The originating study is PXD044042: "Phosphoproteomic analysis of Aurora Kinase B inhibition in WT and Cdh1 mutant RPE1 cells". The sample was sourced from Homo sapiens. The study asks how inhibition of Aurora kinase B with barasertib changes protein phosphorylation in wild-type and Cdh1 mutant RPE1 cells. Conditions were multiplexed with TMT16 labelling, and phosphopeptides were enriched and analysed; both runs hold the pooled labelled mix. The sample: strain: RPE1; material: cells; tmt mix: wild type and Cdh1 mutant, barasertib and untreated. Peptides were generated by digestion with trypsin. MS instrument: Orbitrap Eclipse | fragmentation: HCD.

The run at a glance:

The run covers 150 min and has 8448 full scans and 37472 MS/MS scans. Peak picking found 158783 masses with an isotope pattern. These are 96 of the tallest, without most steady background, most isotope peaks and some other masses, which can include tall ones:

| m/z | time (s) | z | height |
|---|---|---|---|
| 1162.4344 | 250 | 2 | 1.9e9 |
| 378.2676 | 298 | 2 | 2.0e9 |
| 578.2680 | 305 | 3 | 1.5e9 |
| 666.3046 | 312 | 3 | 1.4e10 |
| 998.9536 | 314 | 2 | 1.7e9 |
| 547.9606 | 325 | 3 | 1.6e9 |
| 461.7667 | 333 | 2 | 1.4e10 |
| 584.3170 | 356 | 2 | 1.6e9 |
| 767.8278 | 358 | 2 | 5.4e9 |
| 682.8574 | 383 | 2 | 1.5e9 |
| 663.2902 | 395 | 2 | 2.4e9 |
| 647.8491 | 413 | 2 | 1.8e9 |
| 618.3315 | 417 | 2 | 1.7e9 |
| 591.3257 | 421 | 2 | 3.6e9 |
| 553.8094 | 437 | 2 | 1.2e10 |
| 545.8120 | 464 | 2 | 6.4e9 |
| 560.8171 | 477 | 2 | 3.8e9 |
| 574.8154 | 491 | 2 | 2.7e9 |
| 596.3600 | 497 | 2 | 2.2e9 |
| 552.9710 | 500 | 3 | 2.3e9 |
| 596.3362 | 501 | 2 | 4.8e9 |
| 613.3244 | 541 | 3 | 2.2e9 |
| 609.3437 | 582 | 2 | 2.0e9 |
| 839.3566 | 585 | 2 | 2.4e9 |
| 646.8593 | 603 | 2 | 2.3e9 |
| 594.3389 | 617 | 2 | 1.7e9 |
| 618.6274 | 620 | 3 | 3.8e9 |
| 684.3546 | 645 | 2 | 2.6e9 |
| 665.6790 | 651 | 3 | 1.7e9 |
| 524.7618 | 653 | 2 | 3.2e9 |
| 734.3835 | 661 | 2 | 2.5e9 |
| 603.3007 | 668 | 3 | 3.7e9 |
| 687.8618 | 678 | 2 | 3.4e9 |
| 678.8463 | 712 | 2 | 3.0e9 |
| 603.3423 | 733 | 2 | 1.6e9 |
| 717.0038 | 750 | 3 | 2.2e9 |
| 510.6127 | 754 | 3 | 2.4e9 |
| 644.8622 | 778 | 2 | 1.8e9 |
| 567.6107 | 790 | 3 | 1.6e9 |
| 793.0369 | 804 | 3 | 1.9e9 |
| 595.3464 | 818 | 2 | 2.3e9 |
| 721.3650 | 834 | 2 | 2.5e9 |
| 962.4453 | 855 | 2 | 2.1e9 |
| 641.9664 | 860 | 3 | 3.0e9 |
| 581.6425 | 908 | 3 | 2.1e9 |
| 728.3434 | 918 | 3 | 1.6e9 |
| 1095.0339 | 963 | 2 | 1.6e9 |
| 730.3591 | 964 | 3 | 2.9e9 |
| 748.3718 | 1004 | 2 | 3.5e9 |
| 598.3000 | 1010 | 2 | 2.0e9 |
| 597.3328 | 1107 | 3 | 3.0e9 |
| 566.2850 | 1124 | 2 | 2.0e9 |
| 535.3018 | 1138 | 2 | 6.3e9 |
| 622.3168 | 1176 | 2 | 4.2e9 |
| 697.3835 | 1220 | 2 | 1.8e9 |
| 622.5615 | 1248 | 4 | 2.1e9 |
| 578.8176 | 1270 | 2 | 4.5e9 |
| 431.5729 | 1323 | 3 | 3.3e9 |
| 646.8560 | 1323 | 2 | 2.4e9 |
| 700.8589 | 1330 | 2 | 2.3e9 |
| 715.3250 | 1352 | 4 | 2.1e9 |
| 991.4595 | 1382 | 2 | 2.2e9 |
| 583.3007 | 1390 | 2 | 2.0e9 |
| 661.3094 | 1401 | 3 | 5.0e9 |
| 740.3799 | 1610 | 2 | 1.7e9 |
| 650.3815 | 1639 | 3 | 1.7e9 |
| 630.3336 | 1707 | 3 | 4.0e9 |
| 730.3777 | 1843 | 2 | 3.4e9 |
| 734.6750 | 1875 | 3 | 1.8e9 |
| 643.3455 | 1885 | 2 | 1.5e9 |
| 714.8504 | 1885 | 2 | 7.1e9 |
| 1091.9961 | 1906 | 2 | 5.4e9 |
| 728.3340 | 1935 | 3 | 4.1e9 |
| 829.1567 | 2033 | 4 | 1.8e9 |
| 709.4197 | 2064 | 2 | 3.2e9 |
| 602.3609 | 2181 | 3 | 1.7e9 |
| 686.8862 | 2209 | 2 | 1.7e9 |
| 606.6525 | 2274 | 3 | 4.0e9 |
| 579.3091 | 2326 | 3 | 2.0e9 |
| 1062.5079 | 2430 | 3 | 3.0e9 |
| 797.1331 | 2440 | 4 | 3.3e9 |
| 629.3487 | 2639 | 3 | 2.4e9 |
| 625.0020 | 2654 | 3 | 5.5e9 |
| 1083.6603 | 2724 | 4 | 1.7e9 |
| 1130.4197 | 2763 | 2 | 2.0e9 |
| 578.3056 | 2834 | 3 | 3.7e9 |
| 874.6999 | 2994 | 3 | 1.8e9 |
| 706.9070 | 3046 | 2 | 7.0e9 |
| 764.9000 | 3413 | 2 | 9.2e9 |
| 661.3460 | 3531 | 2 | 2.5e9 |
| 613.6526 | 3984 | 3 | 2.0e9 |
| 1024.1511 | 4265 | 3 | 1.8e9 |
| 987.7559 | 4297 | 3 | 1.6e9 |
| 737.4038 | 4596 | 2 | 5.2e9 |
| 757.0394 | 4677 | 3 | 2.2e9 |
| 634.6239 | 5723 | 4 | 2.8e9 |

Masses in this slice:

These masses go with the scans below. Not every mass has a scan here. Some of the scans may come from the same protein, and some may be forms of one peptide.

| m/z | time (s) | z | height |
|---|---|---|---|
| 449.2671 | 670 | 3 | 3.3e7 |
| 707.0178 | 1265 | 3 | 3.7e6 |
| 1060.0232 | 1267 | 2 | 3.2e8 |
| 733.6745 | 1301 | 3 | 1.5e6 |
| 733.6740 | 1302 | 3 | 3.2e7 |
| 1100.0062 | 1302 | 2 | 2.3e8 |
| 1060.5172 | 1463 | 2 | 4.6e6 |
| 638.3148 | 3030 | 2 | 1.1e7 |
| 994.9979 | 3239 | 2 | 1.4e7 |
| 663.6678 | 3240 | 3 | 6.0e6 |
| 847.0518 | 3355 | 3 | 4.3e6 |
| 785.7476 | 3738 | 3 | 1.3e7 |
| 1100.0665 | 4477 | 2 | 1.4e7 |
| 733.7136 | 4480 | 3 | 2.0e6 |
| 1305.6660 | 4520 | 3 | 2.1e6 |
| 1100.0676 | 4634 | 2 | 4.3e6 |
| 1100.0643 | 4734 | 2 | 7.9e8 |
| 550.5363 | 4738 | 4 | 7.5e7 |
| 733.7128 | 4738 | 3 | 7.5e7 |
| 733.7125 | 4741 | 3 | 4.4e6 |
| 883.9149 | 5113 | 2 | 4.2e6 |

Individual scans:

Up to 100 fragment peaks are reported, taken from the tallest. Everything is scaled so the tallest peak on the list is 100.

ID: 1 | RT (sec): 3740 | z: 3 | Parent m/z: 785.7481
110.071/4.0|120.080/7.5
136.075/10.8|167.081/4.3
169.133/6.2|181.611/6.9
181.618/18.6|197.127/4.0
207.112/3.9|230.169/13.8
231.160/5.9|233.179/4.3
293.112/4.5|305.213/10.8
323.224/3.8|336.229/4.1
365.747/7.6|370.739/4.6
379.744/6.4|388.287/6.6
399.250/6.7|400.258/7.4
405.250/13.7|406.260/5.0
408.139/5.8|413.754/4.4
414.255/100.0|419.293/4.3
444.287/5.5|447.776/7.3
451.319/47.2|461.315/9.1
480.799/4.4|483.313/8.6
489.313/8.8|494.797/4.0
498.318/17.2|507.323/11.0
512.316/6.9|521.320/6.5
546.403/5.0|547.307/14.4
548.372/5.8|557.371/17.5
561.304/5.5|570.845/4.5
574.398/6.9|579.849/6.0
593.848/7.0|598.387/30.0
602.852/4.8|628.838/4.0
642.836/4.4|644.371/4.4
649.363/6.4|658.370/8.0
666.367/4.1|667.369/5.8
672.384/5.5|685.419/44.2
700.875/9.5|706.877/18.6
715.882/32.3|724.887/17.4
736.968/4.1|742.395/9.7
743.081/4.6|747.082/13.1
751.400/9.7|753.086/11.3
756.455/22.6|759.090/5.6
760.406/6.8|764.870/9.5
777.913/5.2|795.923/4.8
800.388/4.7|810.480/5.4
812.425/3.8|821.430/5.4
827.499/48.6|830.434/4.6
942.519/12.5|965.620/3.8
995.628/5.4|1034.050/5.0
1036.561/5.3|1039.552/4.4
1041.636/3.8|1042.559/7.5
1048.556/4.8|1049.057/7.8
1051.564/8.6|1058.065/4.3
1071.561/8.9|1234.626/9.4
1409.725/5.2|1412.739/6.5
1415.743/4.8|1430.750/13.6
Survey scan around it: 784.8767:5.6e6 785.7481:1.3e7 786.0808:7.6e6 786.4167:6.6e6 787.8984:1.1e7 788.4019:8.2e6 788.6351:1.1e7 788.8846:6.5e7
Interpreted peaks: y1 +K[TMTpro] (451.319), y2 +F (598.387), y3 +S (685.419), y4 +A (756.455), y5 +A (827.499), y6 +D (942.519), y7 +E (1071.561), y8 +Y (1234.626), y10 +PV (1430.750), y10^2+ (715.882), b1 +[TMTpro]-R (461.315), b1^2+ (231.160), b2 +L (574.398), b3^2+ +P (336.229), b4^2+ +S (379.744), b7^2+ +S[Phospho]PV (561.304), b8^2+ +Y (642.836), b10^2+ +ED (764.870), b11^2+ +A (800.388), y10-18 (1412.739), y10-18^2+ (706.877), b2-17 (557.371), b4-18^2+ (370.739), b7-98^2+ (512.316), b8-98^2+ (593.848), b9-98^2+ (658.370), b11-98^2+ (751.400), b13-98^2+ (830.434), a2 (546.403), prec-98^3+ (753.086), internal-PV-28 (169.133), internal-PV (197.127), internal-YE (293.112), internal-YED (408.139), imm(F) (120.080), imm(Y) (136.075), tag ion (305.213)
Suggested sequence: [TMTpro]-RLPSS[Phospho]PVYEDAASFK[TMTpro]
Certainty: 75%
Runners-up: [TMTpro]-RLPS[Phospho]SPVYEDAASFK[TMTpro] (20%)
Same sequence; the site is what is uncertain.
Protein: Src substrate cortactin (CTTN, Q14247)

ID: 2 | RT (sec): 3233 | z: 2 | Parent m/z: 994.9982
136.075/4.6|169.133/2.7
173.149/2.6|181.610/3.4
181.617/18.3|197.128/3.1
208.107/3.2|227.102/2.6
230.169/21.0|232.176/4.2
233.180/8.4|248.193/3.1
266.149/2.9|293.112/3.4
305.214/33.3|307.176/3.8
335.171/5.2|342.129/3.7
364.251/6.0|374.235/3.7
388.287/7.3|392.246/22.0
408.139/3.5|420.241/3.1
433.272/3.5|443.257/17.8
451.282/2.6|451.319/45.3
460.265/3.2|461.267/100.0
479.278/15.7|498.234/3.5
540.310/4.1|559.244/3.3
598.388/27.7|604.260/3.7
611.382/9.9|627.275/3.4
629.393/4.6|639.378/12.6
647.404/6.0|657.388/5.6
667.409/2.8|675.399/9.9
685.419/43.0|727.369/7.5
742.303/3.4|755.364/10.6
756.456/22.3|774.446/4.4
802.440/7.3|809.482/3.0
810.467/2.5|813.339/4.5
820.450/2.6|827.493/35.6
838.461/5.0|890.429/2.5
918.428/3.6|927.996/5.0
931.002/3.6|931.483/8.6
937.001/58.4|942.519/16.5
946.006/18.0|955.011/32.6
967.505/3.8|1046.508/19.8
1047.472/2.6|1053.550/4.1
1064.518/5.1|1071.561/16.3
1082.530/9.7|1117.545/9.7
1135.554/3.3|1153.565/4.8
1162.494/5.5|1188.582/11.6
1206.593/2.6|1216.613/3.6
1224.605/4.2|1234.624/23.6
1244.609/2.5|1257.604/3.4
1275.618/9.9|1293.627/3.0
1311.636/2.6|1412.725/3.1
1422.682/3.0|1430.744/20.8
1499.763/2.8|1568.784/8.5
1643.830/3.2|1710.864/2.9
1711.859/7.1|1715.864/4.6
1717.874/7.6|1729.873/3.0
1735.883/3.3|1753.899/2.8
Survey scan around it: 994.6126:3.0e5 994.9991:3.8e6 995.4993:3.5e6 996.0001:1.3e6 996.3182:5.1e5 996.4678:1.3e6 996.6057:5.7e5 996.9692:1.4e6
Interpreted peaks: y1 +K[TMTpro] (451.319), y2 +F (598.388), y3 +S (685.419), y4 +A (756.456), y5 +A (827.493), y6 +D (942.519), y7 +E (1071.561), y8 +Y (1234.624), y10 +PV (1430.744), b1 +[TMTpro]-S (392.246), b2 +S[Phospho] (559.244), b4 +PV (755.364), b5 +Y (918.428), b6 +E (1047.472), b7 +D (1162.494), y3-18 (667.409), y5-18 (809.482), y5-17 (810.467), y7-18 (1053.550), y8-18 (1216.613), y10-18 (1412.725), y11-98 (1499.763), b2-98 (461.267), b4-98 (657.388), b5-98 (820.450), b7-98 (1064.518), b8-98 (1135.554), b9-98 (1206.593), b10-98 (1293.627), a1 (364.251), a4 (727.369), a5 (890.429), prec-98^2+ (946.006), internal-PV-28 (169.133), internal-PV (197.128), internal-YE (293.112), internal-YED (408.139), internal-PVYED (604.260), imm(Y) (136.075), tag ion (305.214)
Suggested sequence: [TMTpro]-SS[Phospho]PVYEDAASFK[TMTpro]
Certainty: 99%
Protein: Src substrate cortactin (CTTN, Q14247)

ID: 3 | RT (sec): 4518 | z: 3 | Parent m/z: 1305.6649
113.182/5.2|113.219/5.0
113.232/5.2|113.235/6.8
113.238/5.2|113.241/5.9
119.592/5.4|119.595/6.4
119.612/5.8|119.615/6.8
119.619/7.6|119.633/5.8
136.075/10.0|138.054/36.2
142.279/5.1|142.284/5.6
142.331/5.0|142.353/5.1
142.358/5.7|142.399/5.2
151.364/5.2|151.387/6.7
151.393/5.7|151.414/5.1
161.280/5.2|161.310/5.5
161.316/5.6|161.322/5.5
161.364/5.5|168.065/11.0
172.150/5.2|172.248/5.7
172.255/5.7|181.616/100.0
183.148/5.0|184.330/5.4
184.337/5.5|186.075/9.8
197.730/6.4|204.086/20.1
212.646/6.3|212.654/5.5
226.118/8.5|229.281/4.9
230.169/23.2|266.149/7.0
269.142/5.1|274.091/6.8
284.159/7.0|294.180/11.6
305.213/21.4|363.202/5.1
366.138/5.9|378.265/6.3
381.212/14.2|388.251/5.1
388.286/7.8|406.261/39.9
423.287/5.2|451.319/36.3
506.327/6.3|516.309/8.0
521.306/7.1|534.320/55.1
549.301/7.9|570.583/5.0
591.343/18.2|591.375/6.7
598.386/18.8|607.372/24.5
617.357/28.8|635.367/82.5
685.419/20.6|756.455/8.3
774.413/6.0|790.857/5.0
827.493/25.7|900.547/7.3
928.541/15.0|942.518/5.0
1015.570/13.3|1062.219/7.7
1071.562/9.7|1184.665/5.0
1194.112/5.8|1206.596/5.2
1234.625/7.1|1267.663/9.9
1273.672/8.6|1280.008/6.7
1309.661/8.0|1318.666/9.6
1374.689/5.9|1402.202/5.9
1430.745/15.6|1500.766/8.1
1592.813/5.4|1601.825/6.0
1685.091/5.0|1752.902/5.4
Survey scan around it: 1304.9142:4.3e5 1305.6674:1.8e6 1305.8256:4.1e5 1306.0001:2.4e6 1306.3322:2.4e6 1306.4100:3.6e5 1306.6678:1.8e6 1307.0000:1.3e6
Relative to scan 2, this peptide measures about 1925.99 Da heavier. Shared peaks include that scan's y2, y3, y4, y5, y6, y7, y8 and y10.
Interpreted peaks: y1 +K[TMTpro] (451.319), y2 +F (598.386), y3 +S (685.419), y4 +A (756.455), y5 +A (827.493), y6 +D (942.518), y7 +E (1071.562), y8 +Y (1234.625), y10 +PV (1430.745), b1 +[TMTpro]-T (406.261), b2 +Q (534.320), b3 +T (635.367), b6 +PPV (928.541), b7 +S (1015.570), y11-17^2+ (790.857), b2-18 (516.309), b3-18 (617.357), a1 (378.265), a2 (506.327), a3 (607.372), a6 (900.547), internal-PQ (226.118), internal-PAP (266.149), internal-PVS (284.159), internal-PPV (294.180), internal-PPVS (381.212), internal-PPVSPA (549.301), imm(Y) (136.075), tag ion (305.213)
Suggested sequence: [TMTpro]-TQTPPVSPAPQPTEERLPSS[Phospho]PVYEDAASFK[TMTpro]
Certainty: 75%
Runners-up: [TMTpro]-TQTPPVSPAPQPTEERLPS[Phospho]SPVYEDAASFK[TMTpro] (10%); [TMTpro]-TQTPPVSPAPQPT[Phospho]EERLPSSPVYEDAASFK[TMTpro] (5%)
Same sequence; the site is what is uncertain.
Protein: Src substrate cortactin (CTTN, Q14247)

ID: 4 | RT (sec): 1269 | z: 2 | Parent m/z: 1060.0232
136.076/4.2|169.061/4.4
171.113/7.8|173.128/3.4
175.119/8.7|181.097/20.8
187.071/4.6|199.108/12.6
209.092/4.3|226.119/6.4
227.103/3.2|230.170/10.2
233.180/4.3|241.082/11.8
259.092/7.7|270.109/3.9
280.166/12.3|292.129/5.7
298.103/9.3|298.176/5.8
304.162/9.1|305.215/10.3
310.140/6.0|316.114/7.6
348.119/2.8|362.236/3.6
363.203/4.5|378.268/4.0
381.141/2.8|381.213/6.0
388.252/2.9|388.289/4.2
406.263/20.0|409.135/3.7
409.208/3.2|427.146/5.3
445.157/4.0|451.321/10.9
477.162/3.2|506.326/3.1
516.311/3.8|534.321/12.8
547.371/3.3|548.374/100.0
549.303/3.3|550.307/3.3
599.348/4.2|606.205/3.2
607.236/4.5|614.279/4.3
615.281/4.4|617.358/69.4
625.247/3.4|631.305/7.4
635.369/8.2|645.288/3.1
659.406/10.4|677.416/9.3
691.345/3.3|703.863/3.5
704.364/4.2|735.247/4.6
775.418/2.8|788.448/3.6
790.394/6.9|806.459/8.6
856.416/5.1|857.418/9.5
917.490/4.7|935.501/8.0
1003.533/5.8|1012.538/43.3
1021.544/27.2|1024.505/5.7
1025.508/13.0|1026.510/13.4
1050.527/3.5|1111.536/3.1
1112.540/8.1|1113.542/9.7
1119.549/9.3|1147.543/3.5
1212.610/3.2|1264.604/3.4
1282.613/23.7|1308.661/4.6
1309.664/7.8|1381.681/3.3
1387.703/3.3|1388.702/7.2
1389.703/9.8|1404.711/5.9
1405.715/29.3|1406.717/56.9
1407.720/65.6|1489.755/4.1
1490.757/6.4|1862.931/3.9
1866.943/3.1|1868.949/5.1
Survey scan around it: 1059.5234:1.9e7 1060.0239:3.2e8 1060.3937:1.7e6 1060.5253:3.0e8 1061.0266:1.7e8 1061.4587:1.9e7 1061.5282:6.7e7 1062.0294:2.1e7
Interpreted peaks: y1 +R (175.119), y2 +E (304.162), y5 +PTE (631.305), y7 +PQ (856.416), y9 +PA (1024.505), y10 +S (1111.536), y13 +PPV (1404.711), b1 +[TMTpro]-T (406.263), b2 +Q (534.321), y5-17 (614.279), b2-18 (516.311), b3-98 (617.358), a1 (378.268), a2 (506.326), tag ion (305.215)
Suggested sequence: [TMTpro]-TQT[Phospho]PPVSPAPQPTEER
Certainty: 98%
Protein: Src substrate cortactin (CTTN, Q14247)

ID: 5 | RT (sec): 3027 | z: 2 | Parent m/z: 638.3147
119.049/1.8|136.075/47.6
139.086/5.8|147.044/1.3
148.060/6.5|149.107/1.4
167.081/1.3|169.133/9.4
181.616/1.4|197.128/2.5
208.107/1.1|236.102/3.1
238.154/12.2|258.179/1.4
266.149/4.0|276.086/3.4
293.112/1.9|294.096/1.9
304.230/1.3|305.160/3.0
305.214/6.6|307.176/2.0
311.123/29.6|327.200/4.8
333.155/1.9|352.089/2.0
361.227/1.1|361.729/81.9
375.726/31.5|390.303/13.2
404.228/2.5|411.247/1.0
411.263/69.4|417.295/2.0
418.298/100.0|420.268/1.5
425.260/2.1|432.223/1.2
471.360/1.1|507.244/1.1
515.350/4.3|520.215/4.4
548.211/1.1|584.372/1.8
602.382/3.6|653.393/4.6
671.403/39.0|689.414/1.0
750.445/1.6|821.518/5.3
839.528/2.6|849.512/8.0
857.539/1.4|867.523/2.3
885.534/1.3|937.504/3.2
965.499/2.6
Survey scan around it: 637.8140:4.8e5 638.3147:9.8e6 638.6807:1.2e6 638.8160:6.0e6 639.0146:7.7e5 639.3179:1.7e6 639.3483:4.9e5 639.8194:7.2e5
Interpreted peaks: y1 +E (148.060), y2 +Y (311.123), y4 +PV (507.244), b1 +[TMTpro]-L (418.298), b2 +P (515.350), b3 +S (602.382), b6 +S[Phospho]PV (965.499), y2-18 (293.112), b3-18 (584.372), b4-98 (671.403), b6-98 (867.523), a1 (390.303), a6 (937.504), internal-PV-28 (169.133), internal-PV (197.128), internal-PSS[Phospho] (352.089), internal-PSS[Phospho]PV (548.211), imm(Y) (136.075), tag ion (305.214)
Suggested sequence: [TMTpro]-LPSS[Phospho]PVYE
Certainty: 98%
Protein: Src substrate cortactin (CTTN, Q14247)

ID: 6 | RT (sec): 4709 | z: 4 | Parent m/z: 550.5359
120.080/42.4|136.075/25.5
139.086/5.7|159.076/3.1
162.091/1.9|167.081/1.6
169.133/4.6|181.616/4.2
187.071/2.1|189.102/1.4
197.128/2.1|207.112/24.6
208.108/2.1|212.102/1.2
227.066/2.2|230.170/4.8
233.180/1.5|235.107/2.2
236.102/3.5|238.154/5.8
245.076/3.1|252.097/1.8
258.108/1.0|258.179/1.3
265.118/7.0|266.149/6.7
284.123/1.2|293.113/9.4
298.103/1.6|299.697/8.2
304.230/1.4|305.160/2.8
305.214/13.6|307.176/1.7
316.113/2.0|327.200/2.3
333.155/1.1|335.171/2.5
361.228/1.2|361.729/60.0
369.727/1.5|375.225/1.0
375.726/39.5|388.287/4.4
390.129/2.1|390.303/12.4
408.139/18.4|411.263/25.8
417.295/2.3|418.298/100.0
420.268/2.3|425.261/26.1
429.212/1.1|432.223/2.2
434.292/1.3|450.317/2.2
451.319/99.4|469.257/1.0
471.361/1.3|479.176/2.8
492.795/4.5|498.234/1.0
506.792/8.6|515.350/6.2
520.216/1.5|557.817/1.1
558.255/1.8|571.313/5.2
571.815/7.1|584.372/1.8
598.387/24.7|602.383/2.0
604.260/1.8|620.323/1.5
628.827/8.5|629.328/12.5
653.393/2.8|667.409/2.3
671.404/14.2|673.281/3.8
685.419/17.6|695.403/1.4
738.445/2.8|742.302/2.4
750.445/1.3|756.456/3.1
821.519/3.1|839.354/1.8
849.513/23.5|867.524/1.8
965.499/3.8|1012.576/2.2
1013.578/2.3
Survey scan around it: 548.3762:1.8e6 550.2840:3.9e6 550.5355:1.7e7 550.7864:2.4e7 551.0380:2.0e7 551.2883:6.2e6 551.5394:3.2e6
Compared with scan 2, this peptide measures about 210.13 Da heavier. The peaks in common include scan 2's y1, y2, y3 and y4. Shifted by that mass: that scan's b1 to 602.383 (b3 here), b4 to 965.499 (b6 here).
Interpreted peaks: y1 +K[TMTpro] (451.319), y2 +F (598.387), y2^2+ (299.697), y3 +S (685.419), y4 +A (756.456), b1 +[TMTpro]-L (418.298), b2 +P (515.350), b3 +S (602.383), b6 +S[Phospho]PV (965.499), y1-17 (434.292), y3-18 (667.409), y4-18 (738.445), y4-18^2+ (369.727), b3-18 (584.372), b4-98 (671.404), b6-98 (867.524), a1 (390.303), internal-AS (159.076), internal-PV-28 (169.133), internal-DA (187.071), internal-PV (197.128), internal-SF-28 (207.112), internal-ED-18 (227.066), internal-SF (235.107), internal-ED (245.076), internal-DAA (258.108), internal-YE-28 (265.118), internal-YE (293.113), internal-EDA-18 (298.103), internal-EDA (316.113), internal-YED-18 (390.129), internal-YED (408.139), internal-YEDA (479.176), internal-PVYED (604.260), imm(F) (120.080), imm(Y) (136.075), tag ion (305.214)
Suggested sequence: [TMTpro]-LPSS[Phospho]PVYEDAASFK[TMTpro]
Certainty: 98%
Protein: Src substrate cortactin (CTTN, Q14247)

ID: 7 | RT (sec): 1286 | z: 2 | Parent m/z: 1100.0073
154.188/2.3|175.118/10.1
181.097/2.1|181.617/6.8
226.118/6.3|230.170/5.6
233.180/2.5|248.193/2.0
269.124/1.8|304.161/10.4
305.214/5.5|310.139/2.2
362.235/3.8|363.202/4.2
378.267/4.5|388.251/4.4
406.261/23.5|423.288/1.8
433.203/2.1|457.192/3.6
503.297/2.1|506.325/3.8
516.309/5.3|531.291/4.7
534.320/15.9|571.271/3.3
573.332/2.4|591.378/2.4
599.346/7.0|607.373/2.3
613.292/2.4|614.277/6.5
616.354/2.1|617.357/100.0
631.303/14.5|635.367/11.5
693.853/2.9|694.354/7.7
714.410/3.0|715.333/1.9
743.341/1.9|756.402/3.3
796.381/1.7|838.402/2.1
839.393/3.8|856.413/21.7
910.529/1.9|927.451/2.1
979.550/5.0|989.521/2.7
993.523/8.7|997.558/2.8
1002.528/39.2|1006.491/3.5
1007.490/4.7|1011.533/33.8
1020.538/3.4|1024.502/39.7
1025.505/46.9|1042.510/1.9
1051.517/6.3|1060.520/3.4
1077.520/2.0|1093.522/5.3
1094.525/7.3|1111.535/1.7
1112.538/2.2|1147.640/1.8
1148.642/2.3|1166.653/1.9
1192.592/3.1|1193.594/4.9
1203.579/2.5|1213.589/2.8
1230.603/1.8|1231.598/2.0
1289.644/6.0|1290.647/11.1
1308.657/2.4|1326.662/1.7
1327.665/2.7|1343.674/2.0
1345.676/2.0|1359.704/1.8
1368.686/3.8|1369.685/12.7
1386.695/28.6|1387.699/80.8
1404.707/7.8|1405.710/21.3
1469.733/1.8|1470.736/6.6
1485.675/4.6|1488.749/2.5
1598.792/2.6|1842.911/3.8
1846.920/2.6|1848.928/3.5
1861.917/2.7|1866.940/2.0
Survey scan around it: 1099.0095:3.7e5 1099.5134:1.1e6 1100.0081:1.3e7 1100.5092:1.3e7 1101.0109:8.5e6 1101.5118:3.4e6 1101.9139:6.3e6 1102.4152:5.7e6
Relative to scan 4, the neutral mass is about 79.97 Da heavier. The peaks in common include scan 4's b1, b2, y1, y2, y5, y7 and y9.
Interpreted peaks: y1 +R (175.118), y2 +E (304.161), y3 +E (433.203), y5 +PT (631.303), y7 +PQ (856.413), y8 +A (927.451), y9 +P (1024.502), b1 +[TMTpro]-T (406.261), b2 +Q (534.320), b3 +T[Phospho] (715.333), y5-18 (613.292), y5-17 (614.277), y7-18 (838.402), y7-17 (839.393), y9-18 (1006.491), y10-98 (1093.522), y11-98 (1192.592), y12-98 (1289.644), y13-98 (1386.695), y13-98^2+ (693.853), b2-18 (516.309), b3-98 (617.357), b4-98 (714.410), b6-98 (910.529), b7-98 (1077.520), b11-98 (1470.736), a1 (378.267), a2 (506.325), internal-PQ (226.118), internal-PTEE (457.192), tag ion (305.214), y9 M+1 (1025.505), y10-98 M+1 (1094.525)
Suggested sequence: [TMTpro]-TQT[Phospho]PPVS[Phospho]PAPQPTEER
Certainty: 99%
Protein: Src substrate cortactin (CTTN, Q14247)

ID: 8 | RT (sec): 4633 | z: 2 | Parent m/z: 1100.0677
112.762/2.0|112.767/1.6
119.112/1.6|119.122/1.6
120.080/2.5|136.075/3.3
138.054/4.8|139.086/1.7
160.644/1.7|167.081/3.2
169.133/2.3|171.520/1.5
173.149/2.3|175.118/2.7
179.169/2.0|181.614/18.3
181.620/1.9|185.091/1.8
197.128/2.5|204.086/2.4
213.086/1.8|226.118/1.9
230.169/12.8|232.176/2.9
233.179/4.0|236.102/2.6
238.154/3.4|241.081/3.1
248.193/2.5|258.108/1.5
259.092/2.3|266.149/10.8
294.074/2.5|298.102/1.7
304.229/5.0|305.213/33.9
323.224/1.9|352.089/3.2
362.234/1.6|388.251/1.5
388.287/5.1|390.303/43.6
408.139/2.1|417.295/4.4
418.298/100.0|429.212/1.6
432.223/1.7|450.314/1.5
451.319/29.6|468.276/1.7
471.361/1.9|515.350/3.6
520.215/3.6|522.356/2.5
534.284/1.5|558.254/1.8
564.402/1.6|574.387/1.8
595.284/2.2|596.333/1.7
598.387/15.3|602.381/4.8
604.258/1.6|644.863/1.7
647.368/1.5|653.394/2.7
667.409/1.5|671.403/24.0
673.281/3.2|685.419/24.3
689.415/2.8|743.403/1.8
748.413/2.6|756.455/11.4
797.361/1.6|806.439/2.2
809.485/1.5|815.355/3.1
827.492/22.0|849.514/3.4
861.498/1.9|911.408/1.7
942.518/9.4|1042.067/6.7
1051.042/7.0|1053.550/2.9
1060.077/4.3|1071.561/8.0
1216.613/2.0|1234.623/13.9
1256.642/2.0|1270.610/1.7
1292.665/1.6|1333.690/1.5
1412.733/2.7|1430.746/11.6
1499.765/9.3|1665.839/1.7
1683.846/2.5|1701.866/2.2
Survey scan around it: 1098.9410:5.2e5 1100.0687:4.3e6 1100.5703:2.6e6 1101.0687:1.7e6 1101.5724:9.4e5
The same neutral mass as scan 6, in a different charge state. The peaks in common include scan 6's b1, b2, b3, y1, y2, y3 and y4.
Interpreted peaks: y1 +K[TMTpro] (451.319), y2 +F (598.387), y3 +S (685.419), y4 +A (756.455), y5 +A (827.492), y6 +D (942.518), y7 +E (1071.561), y8 +Y (1234.623), y9 +V (1333.690), y10 +P (1430.746), b1 +[TMTpro]-L (418.298), b2 +P (515.350), b3 +S (602.381), y3-18 (667.409), y5-18 (809.485), y7-18 (1053.550), y8-18 (1216.613), y10-18 (1412.733), y11-98 (1499.765), y13-98 (1683.846), b4-98 (671.403), a1 (390.303), a3 (574.387), internal-PS-18 (167.081), internal-PV-28 (169.133), internal-PS (185.091), internal-PV (197.128), internal-DAA (258.108), internal-PSS[Phospho] (352.089), internal-YED (408.139), internal-PVYED (604.258), imm(F) (120.080), imm(Y) (136.075), tag ion (305.213)
Suggested sequence: [TMTpro]-LPSS[Phospho]PVYEDAASFK[TMTpro]
Certainty: 99%
Protein: Src substrate cortactin (CTTN, Q14247)

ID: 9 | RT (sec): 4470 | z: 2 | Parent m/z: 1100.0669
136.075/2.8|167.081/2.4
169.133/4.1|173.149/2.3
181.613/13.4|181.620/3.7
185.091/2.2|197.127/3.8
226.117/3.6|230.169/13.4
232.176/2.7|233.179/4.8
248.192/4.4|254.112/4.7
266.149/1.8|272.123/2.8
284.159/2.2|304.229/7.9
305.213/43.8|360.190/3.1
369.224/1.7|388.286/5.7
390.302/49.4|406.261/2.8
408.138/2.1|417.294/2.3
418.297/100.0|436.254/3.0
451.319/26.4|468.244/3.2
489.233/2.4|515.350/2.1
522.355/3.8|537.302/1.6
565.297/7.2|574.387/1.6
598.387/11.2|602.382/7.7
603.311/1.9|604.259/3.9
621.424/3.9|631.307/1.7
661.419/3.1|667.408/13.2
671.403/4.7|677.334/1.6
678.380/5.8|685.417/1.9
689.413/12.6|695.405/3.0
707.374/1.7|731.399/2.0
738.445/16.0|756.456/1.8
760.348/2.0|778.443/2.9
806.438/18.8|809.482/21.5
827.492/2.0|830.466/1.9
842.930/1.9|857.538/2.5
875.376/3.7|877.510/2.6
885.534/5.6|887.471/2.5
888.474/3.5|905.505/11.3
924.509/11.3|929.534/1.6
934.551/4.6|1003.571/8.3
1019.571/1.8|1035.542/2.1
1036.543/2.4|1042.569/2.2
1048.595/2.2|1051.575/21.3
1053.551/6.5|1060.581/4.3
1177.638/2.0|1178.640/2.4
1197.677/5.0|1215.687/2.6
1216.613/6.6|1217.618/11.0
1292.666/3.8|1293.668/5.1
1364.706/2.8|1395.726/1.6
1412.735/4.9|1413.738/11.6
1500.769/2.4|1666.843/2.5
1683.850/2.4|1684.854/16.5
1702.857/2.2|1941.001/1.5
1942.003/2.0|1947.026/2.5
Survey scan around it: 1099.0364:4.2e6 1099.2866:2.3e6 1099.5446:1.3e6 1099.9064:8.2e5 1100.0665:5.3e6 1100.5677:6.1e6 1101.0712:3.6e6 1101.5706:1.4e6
Same precursor as scan 8, but 3 min earlier. A modification may sit on another residue here, which would move the fragments between the two sites. The peaks in common include scan 8's b1, b2, b3, y1 and y2.
Interpreted peaks: y1 +K[TMTpro] (451.319), y2 +F (598.387), b1 +[TMTpro]-L (418.297), b2 +P (515.350), b3 +S (602.382), b4 +S (689.413), b6 +PV (885.534), b7 +Y (1048.595), b8 +E (1177.638), b9 +D (1292.666), y3-98 (667.408), y4-98 (738.445), y5-98 (809.482), y6-98 (924.509), y7-98 (1053.551), y8-98 (1216.613), y10-98 (1412.735), y13-98 (1683.850), b4-18 (671.403), a1 (390.302), a3 (574.387), a4 (661.419), a6 (857.538), internal-PS-18 (167.081), internal-PV-28 (169.133), internal-PS (185.091), internal-PV (197.127), internal-PSS-18 (254.112), internal-SPV-18 (266.149), internal-PSS (272.123), internal-SPV (284.159), internal-PVY (360.190), internal-YED (408.138), internal-PSSPV (468.244), internal-PVYE (489.233), internal-PVYED (604.259), internal-PSSPVY (631.307), imm(Y) (136.075), tag ion (305.213), b8 M+1 (1178.640), b9 M+1 (1293.668)
Suggested sequence: [TMTpro]-LPSSPVYEDAAS[Phospho]FK[TMTpro]
Certainty: 99%
Protein: Src substrate cortactin (CTTN, Q14247)

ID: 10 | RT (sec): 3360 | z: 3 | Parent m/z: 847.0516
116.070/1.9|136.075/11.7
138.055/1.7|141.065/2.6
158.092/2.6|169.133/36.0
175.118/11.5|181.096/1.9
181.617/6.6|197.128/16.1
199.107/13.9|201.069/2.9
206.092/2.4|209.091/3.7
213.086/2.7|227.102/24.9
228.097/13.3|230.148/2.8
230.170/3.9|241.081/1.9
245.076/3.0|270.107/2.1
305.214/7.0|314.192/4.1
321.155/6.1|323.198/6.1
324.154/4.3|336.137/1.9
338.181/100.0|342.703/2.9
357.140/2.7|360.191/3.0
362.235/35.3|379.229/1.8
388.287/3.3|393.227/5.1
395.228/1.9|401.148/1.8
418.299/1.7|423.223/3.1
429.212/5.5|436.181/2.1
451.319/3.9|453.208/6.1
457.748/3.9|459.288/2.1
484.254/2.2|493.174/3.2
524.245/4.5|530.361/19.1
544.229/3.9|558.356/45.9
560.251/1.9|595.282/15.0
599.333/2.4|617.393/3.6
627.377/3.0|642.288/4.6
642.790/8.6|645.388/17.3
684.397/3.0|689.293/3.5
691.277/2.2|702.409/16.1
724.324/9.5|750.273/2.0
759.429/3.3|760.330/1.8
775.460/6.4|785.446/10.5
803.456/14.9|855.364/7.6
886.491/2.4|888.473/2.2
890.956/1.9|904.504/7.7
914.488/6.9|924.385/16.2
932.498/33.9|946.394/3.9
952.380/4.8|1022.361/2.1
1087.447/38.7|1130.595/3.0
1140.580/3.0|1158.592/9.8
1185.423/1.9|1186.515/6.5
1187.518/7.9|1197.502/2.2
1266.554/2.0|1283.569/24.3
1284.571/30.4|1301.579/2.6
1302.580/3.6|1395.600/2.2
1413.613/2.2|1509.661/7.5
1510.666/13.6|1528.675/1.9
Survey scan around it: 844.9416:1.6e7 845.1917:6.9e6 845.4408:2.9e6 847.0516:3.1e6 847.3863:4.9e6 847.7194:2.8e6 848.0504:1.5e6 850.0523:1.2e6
Interpreted peaks: y1 +R (175.118), y2 +Y (338.181), y3 +D (453.208), y4 +A (524.245), y5 +A (595.282), y6 +E (724.324), y7 +M (855.364), y8 +S[Phospho] (1022.361), y9 +Y (1185.423), y11^2+ +PV (691.277), b1 +[TMTpro]-G (362.235), b2 +P (459.288), b3 +V (558.356), b4 +S (645.388), b5 +G (702.409), b6 +T (803.456), b7 +E (932.498), b9 +PE (1158.592), y1-17 (158.092), y2-17 (321.155), y3-17 (436.181), y8-98 (924.385), y9-98 (1087.447), y9-98^2+ (544.229), y10-98 (1186.515), y11-98 (1283.569), y11-98^2+ (642.288), y13-98 (1509.661), b4-18 (627.377), b5-18 (684.397), b6-18 (785.446), b7-18 (914.488), b9-18 (1140.580), a3 (530.361), a4 (617.393), a6 (775.460), a7 (904.504), a9 (1130.595), internal-PV-28 (169.133), internal-PV (197.128), internal-EP-28 (199.107), internal-EP-18 (209.091), internal-EP (227.102), internal-PEP (324.154), internal-PVY (360.191), internal-PEPV (423.223), imm(Y) (136.075), tag ion (305.214), y10-98 M+1 (1187.518), y11-98 M+1 (1284.571), y13-98 M+1 (1510.666)
Suggested sequence: [TMTpro]-GPVSGTEPEPVYS[Phospho]MEAADYR
Certainty: 99%
Protein: Src substrate cortactin (CTTN, Q14247)

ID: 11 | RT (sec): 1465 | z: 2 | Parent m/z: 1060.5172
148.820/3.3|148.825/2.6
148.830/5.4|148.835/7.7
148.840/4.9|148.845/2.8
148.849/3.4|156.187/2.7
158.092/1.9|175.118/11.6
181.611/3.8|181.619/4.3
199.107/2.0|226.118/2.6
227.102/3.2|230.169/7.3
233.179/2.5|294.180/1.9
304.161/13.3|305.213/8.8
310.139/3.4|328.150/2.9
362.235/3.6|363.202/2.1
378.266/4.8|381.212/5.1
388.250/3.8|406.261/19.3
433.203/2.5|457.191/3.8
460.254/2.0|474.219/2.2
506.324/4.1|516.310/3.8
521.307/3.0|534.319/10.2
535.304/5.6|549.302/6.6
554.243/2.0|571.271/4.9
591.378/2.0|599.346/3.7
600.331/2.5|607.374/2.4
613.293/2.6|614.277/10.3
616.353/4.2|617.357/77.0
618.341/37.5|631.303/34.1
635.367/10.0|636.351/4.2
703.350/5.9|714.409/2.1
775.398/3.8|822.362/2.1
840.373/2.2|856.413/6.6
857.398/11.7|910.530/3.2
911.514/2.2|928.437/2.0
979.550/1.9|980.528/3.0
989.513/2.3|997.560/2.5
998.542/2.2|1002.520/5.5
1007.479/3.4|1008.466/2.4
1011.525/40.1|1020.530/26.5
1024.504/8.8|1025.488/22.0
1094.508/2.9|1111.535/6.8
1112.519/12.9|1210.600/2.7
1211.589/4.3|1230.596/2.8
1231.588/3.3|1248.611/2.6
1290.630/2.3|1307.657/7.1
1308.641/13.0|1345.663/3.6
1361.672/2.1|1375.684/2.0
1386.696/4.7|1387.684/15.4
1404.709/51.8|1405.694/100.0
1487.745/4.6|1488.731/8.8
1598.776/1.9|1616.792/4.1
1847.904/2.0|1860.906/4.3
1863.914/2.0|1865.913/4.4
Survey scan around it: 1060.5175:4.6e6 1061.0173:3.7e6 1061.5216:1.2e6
Interpreted peaks: y1 +R (175.118), y2 +E (304.161), y3 +E (433.203), y5 +PT (631.303), y7 +PQ (856.413), y9 +PA (1024.504), y10 +S (1111.535), y11 +V (1210.600), y12 +P (1307.657), y13 +P (1404.709), y15^2+ +QT[Phospho] (857.398), b1 +[TMTpro]-T (406.261), b2 +Q (534.319), b11 (1488.731), y1-17 (158.092), y5-18 (613.293), y5-17 (614.277), y9-17 (1007.479), y10-17 (1094.508), y12-17 (1290.630), y13-18 (1386.696), y13-17 (1387.684), y14-98 (1487.745), b2-18 (516.310), b3-98 (617.357), b4-98 (714.409), b6-98 (910.530), b7-98 (997.560), a1 (378.266), a2 (506.324), internal-PT (199.107), internal-PQ (226.118), internal-PPV (294.180), internal-PTE-18 (310.139), internal-PTE (328.150), internal-PPVS (381.212), internal-PTEE (457.191), internal-PPVSPA (549.302), tag ion (305.213)
Suggested sequence: [TMTpro]-TQT[Phospho]PPVSPAPQPTEER isolated at M+1
Certainty: 60%
Runners-up: [TMTpro]-T[Phospho]QTPPVSPAPQ[Deamidated]PTEER (30%)
Protein: Src substrate cortactin (CTTN, Q14247)

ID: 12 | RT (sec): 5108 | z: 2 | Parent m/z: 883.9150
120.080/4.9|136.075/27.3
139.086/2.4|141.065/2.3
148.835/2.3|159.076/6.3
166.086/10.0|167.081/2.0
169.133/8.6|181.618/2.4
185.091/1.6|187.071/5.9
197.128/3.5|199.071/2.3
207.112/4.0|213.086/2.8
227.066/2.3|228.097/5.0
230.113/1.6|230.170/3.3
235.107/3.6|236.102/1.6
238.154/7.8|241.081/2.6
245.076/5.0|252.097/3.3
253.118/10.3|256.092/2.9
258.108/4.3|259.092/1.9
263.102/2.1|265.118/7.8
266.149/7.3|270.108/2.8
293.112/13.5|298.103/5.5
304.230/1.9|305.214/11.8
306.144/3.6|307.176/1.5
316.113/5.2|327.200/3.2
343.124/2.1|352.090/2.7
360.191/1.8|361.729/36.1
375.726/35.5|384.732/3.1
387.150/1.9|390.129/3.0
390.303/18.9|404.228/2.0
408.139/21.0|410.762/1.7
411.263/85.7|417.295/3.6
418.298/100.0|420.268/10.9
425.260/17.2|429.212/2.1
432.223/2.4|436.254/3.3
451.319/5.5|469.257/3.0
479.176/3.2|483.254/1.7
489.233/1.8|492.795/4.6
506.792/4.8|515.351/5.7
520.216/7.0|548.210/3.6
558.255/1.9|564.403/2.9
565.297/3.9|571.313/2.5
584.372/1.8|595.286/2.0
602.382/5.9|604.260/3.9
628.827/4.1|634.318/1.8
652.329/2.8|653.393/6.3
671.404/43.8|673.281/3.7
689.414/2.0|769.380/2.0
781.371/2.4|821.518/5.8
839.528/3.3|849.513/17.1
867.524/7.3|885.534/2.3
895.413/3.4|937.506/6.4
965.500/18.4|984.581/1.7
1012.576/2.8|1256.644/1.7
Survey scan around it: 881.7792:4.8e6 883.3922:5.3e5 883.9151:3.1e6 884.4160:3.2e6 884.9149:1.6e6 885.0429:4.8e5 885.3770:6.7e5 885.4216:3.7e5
Against scan 6, this peptide measures about 432.30 Da lighter. Recurring here: scan 6's b1, b2, b3 and b6. Moved by the same mass: that scan's y2 to 166.086 (y1 here), y3 to 253.118 (y2 here).
Interpreted peaks: y1 +F (166.086), y2 +S (253.118), b1 +[TMTpro]-L (418.298), b2 +P (515.351), b3 +S (602.382), b4 +S[Phospho] (769.380), b6 +PV (965.500), y2-18 (235.107), y3-18 (306.144), b3-18 (584.372), b4-98 (671.404), b6-98 (867.524), a1 (390.303), a6 (937.506), internal-AAS (230.113), internal-DAA (258.108), internal-EDA-18 (298.103), internal-EDA (316.113), internal-PSS[Phospho] (352.090), internal-PVY (360.191), internal-EDAA (387.150), internal-YED-18 (390.129), internal-YED (408.139), internal-YEDA (479.176), internal-PVYE (489.233), internal-PSS[Phospho]PV (548.210), internal-PVYED (604.260), imm(F) (120.080), imm(Y) (136.075), tag ion (305.214)
Suggested sequence: [TMTpro]-LPSS[Phospho]PVYEDAASF
Certainty: 98%
Protein: Src substrate cortactin (CTTN, Q14247)

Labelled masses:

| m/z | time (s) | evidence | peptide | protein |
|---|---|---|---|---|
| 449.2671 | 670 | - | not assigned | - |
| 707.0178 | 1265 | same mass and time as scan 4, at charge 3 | [TMTpro]-TQT[Phospho]PPVSPAPQPTEER | CTTN |
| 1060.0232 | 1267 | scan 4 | [TMTpro]-TQT[Phospho]PPVSPAPQPTEER | CTTN |
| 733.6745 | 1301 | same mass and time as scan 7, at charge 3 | [TMTpro]-TQT[Phospho]PPVS[Phospho]PAPQPTEER | CTTN |
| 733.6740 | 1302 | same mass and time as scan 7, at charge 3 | [TMTpro]-TQT[Phospho]PPVS[Phospho]PAPQPTEER | CTTN |
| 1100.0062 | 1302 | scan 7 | [TMTpro]-TQT[Phospho]PPVS[Phospho]PAPQPTEER | CTTN |
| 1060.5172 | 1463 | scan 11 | [TMTpro]-TQT[Phospho]PPVSPAPQPTEER isolated at M+1 (modification uncertain) | CTTN |
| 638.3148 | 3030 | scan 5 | [TMTpro]-LPSS[Phospho]PVYE | CTTN |
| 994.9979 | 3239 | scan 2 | [TMTpro]-SS[Phospho]PVYEDAASFK[TMTpro] | CTTN |
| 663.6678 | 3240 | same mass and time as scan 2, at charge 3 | [TMTpro]-SS[Phospho]PVYEDAASFK[TMTpro] | CTTN |
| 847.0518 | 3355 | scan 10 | [TMTpro]-GPVSGTEPEPVYS[Phospho]MEAADYR | CTTN |
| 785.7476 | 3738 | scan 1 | [TMTpro]-RLPSS[Phospho]PVYEDAASFK[TMTpro] (site uncertain) | CTTN |
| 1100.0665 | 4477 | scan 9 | [TMTpro]-LPSSPVYEDAAS[Phospho]FK[TMTpro] | CTTN |
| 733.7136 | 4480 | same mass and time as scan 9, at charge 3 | [TMTpro]-LPSSPVYEDAAS[Phospho]FK[TMTpro] | CTTN |
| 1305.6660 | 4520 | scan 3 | [TMTpro]-TQTPPVSPAPQPTEERLPSS[Phospho]PVYEDAASFK[TMTpro] (site uncertain) | CTTN |
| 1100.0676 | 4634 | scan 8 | [TMTpro]-LPSS[Phospho]PVYEDAASFK[TMTpro] | CTTN |
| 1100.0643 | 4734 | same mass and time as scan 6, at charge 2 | [TMTpro]-LPSS[Phospho]PVYEDAASFK[TMTpro] | CTTN |
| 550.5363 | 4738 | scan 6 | [TMTpro]-LPSS[Phospho]PVYEDAASFK[TMTpro] | CTTN |
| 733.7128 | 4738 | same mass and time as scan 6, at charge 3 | [TMTpro]-LPSS[Phospho]PVYEDAASFK[TMTpro] | CTTN |
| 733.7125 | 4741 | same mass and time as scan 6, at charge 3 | [TMTpro]-LPSS[Phospho]PVYEDAASFK[TMTpro] | CTTN |
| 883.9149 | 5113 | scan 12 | [TMTpro]-LPSS[Phospho]PVYEDAASF | CTTN |

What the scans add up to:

- Scans 1, 2, 3, 4, 5, 6, 7, 8, 9, 10, 11 and 12: 8 peptides of Src substrate cortactin (CTTN, Q14247). These scans cover residues 399-428 and 435-454 of its 550 residues.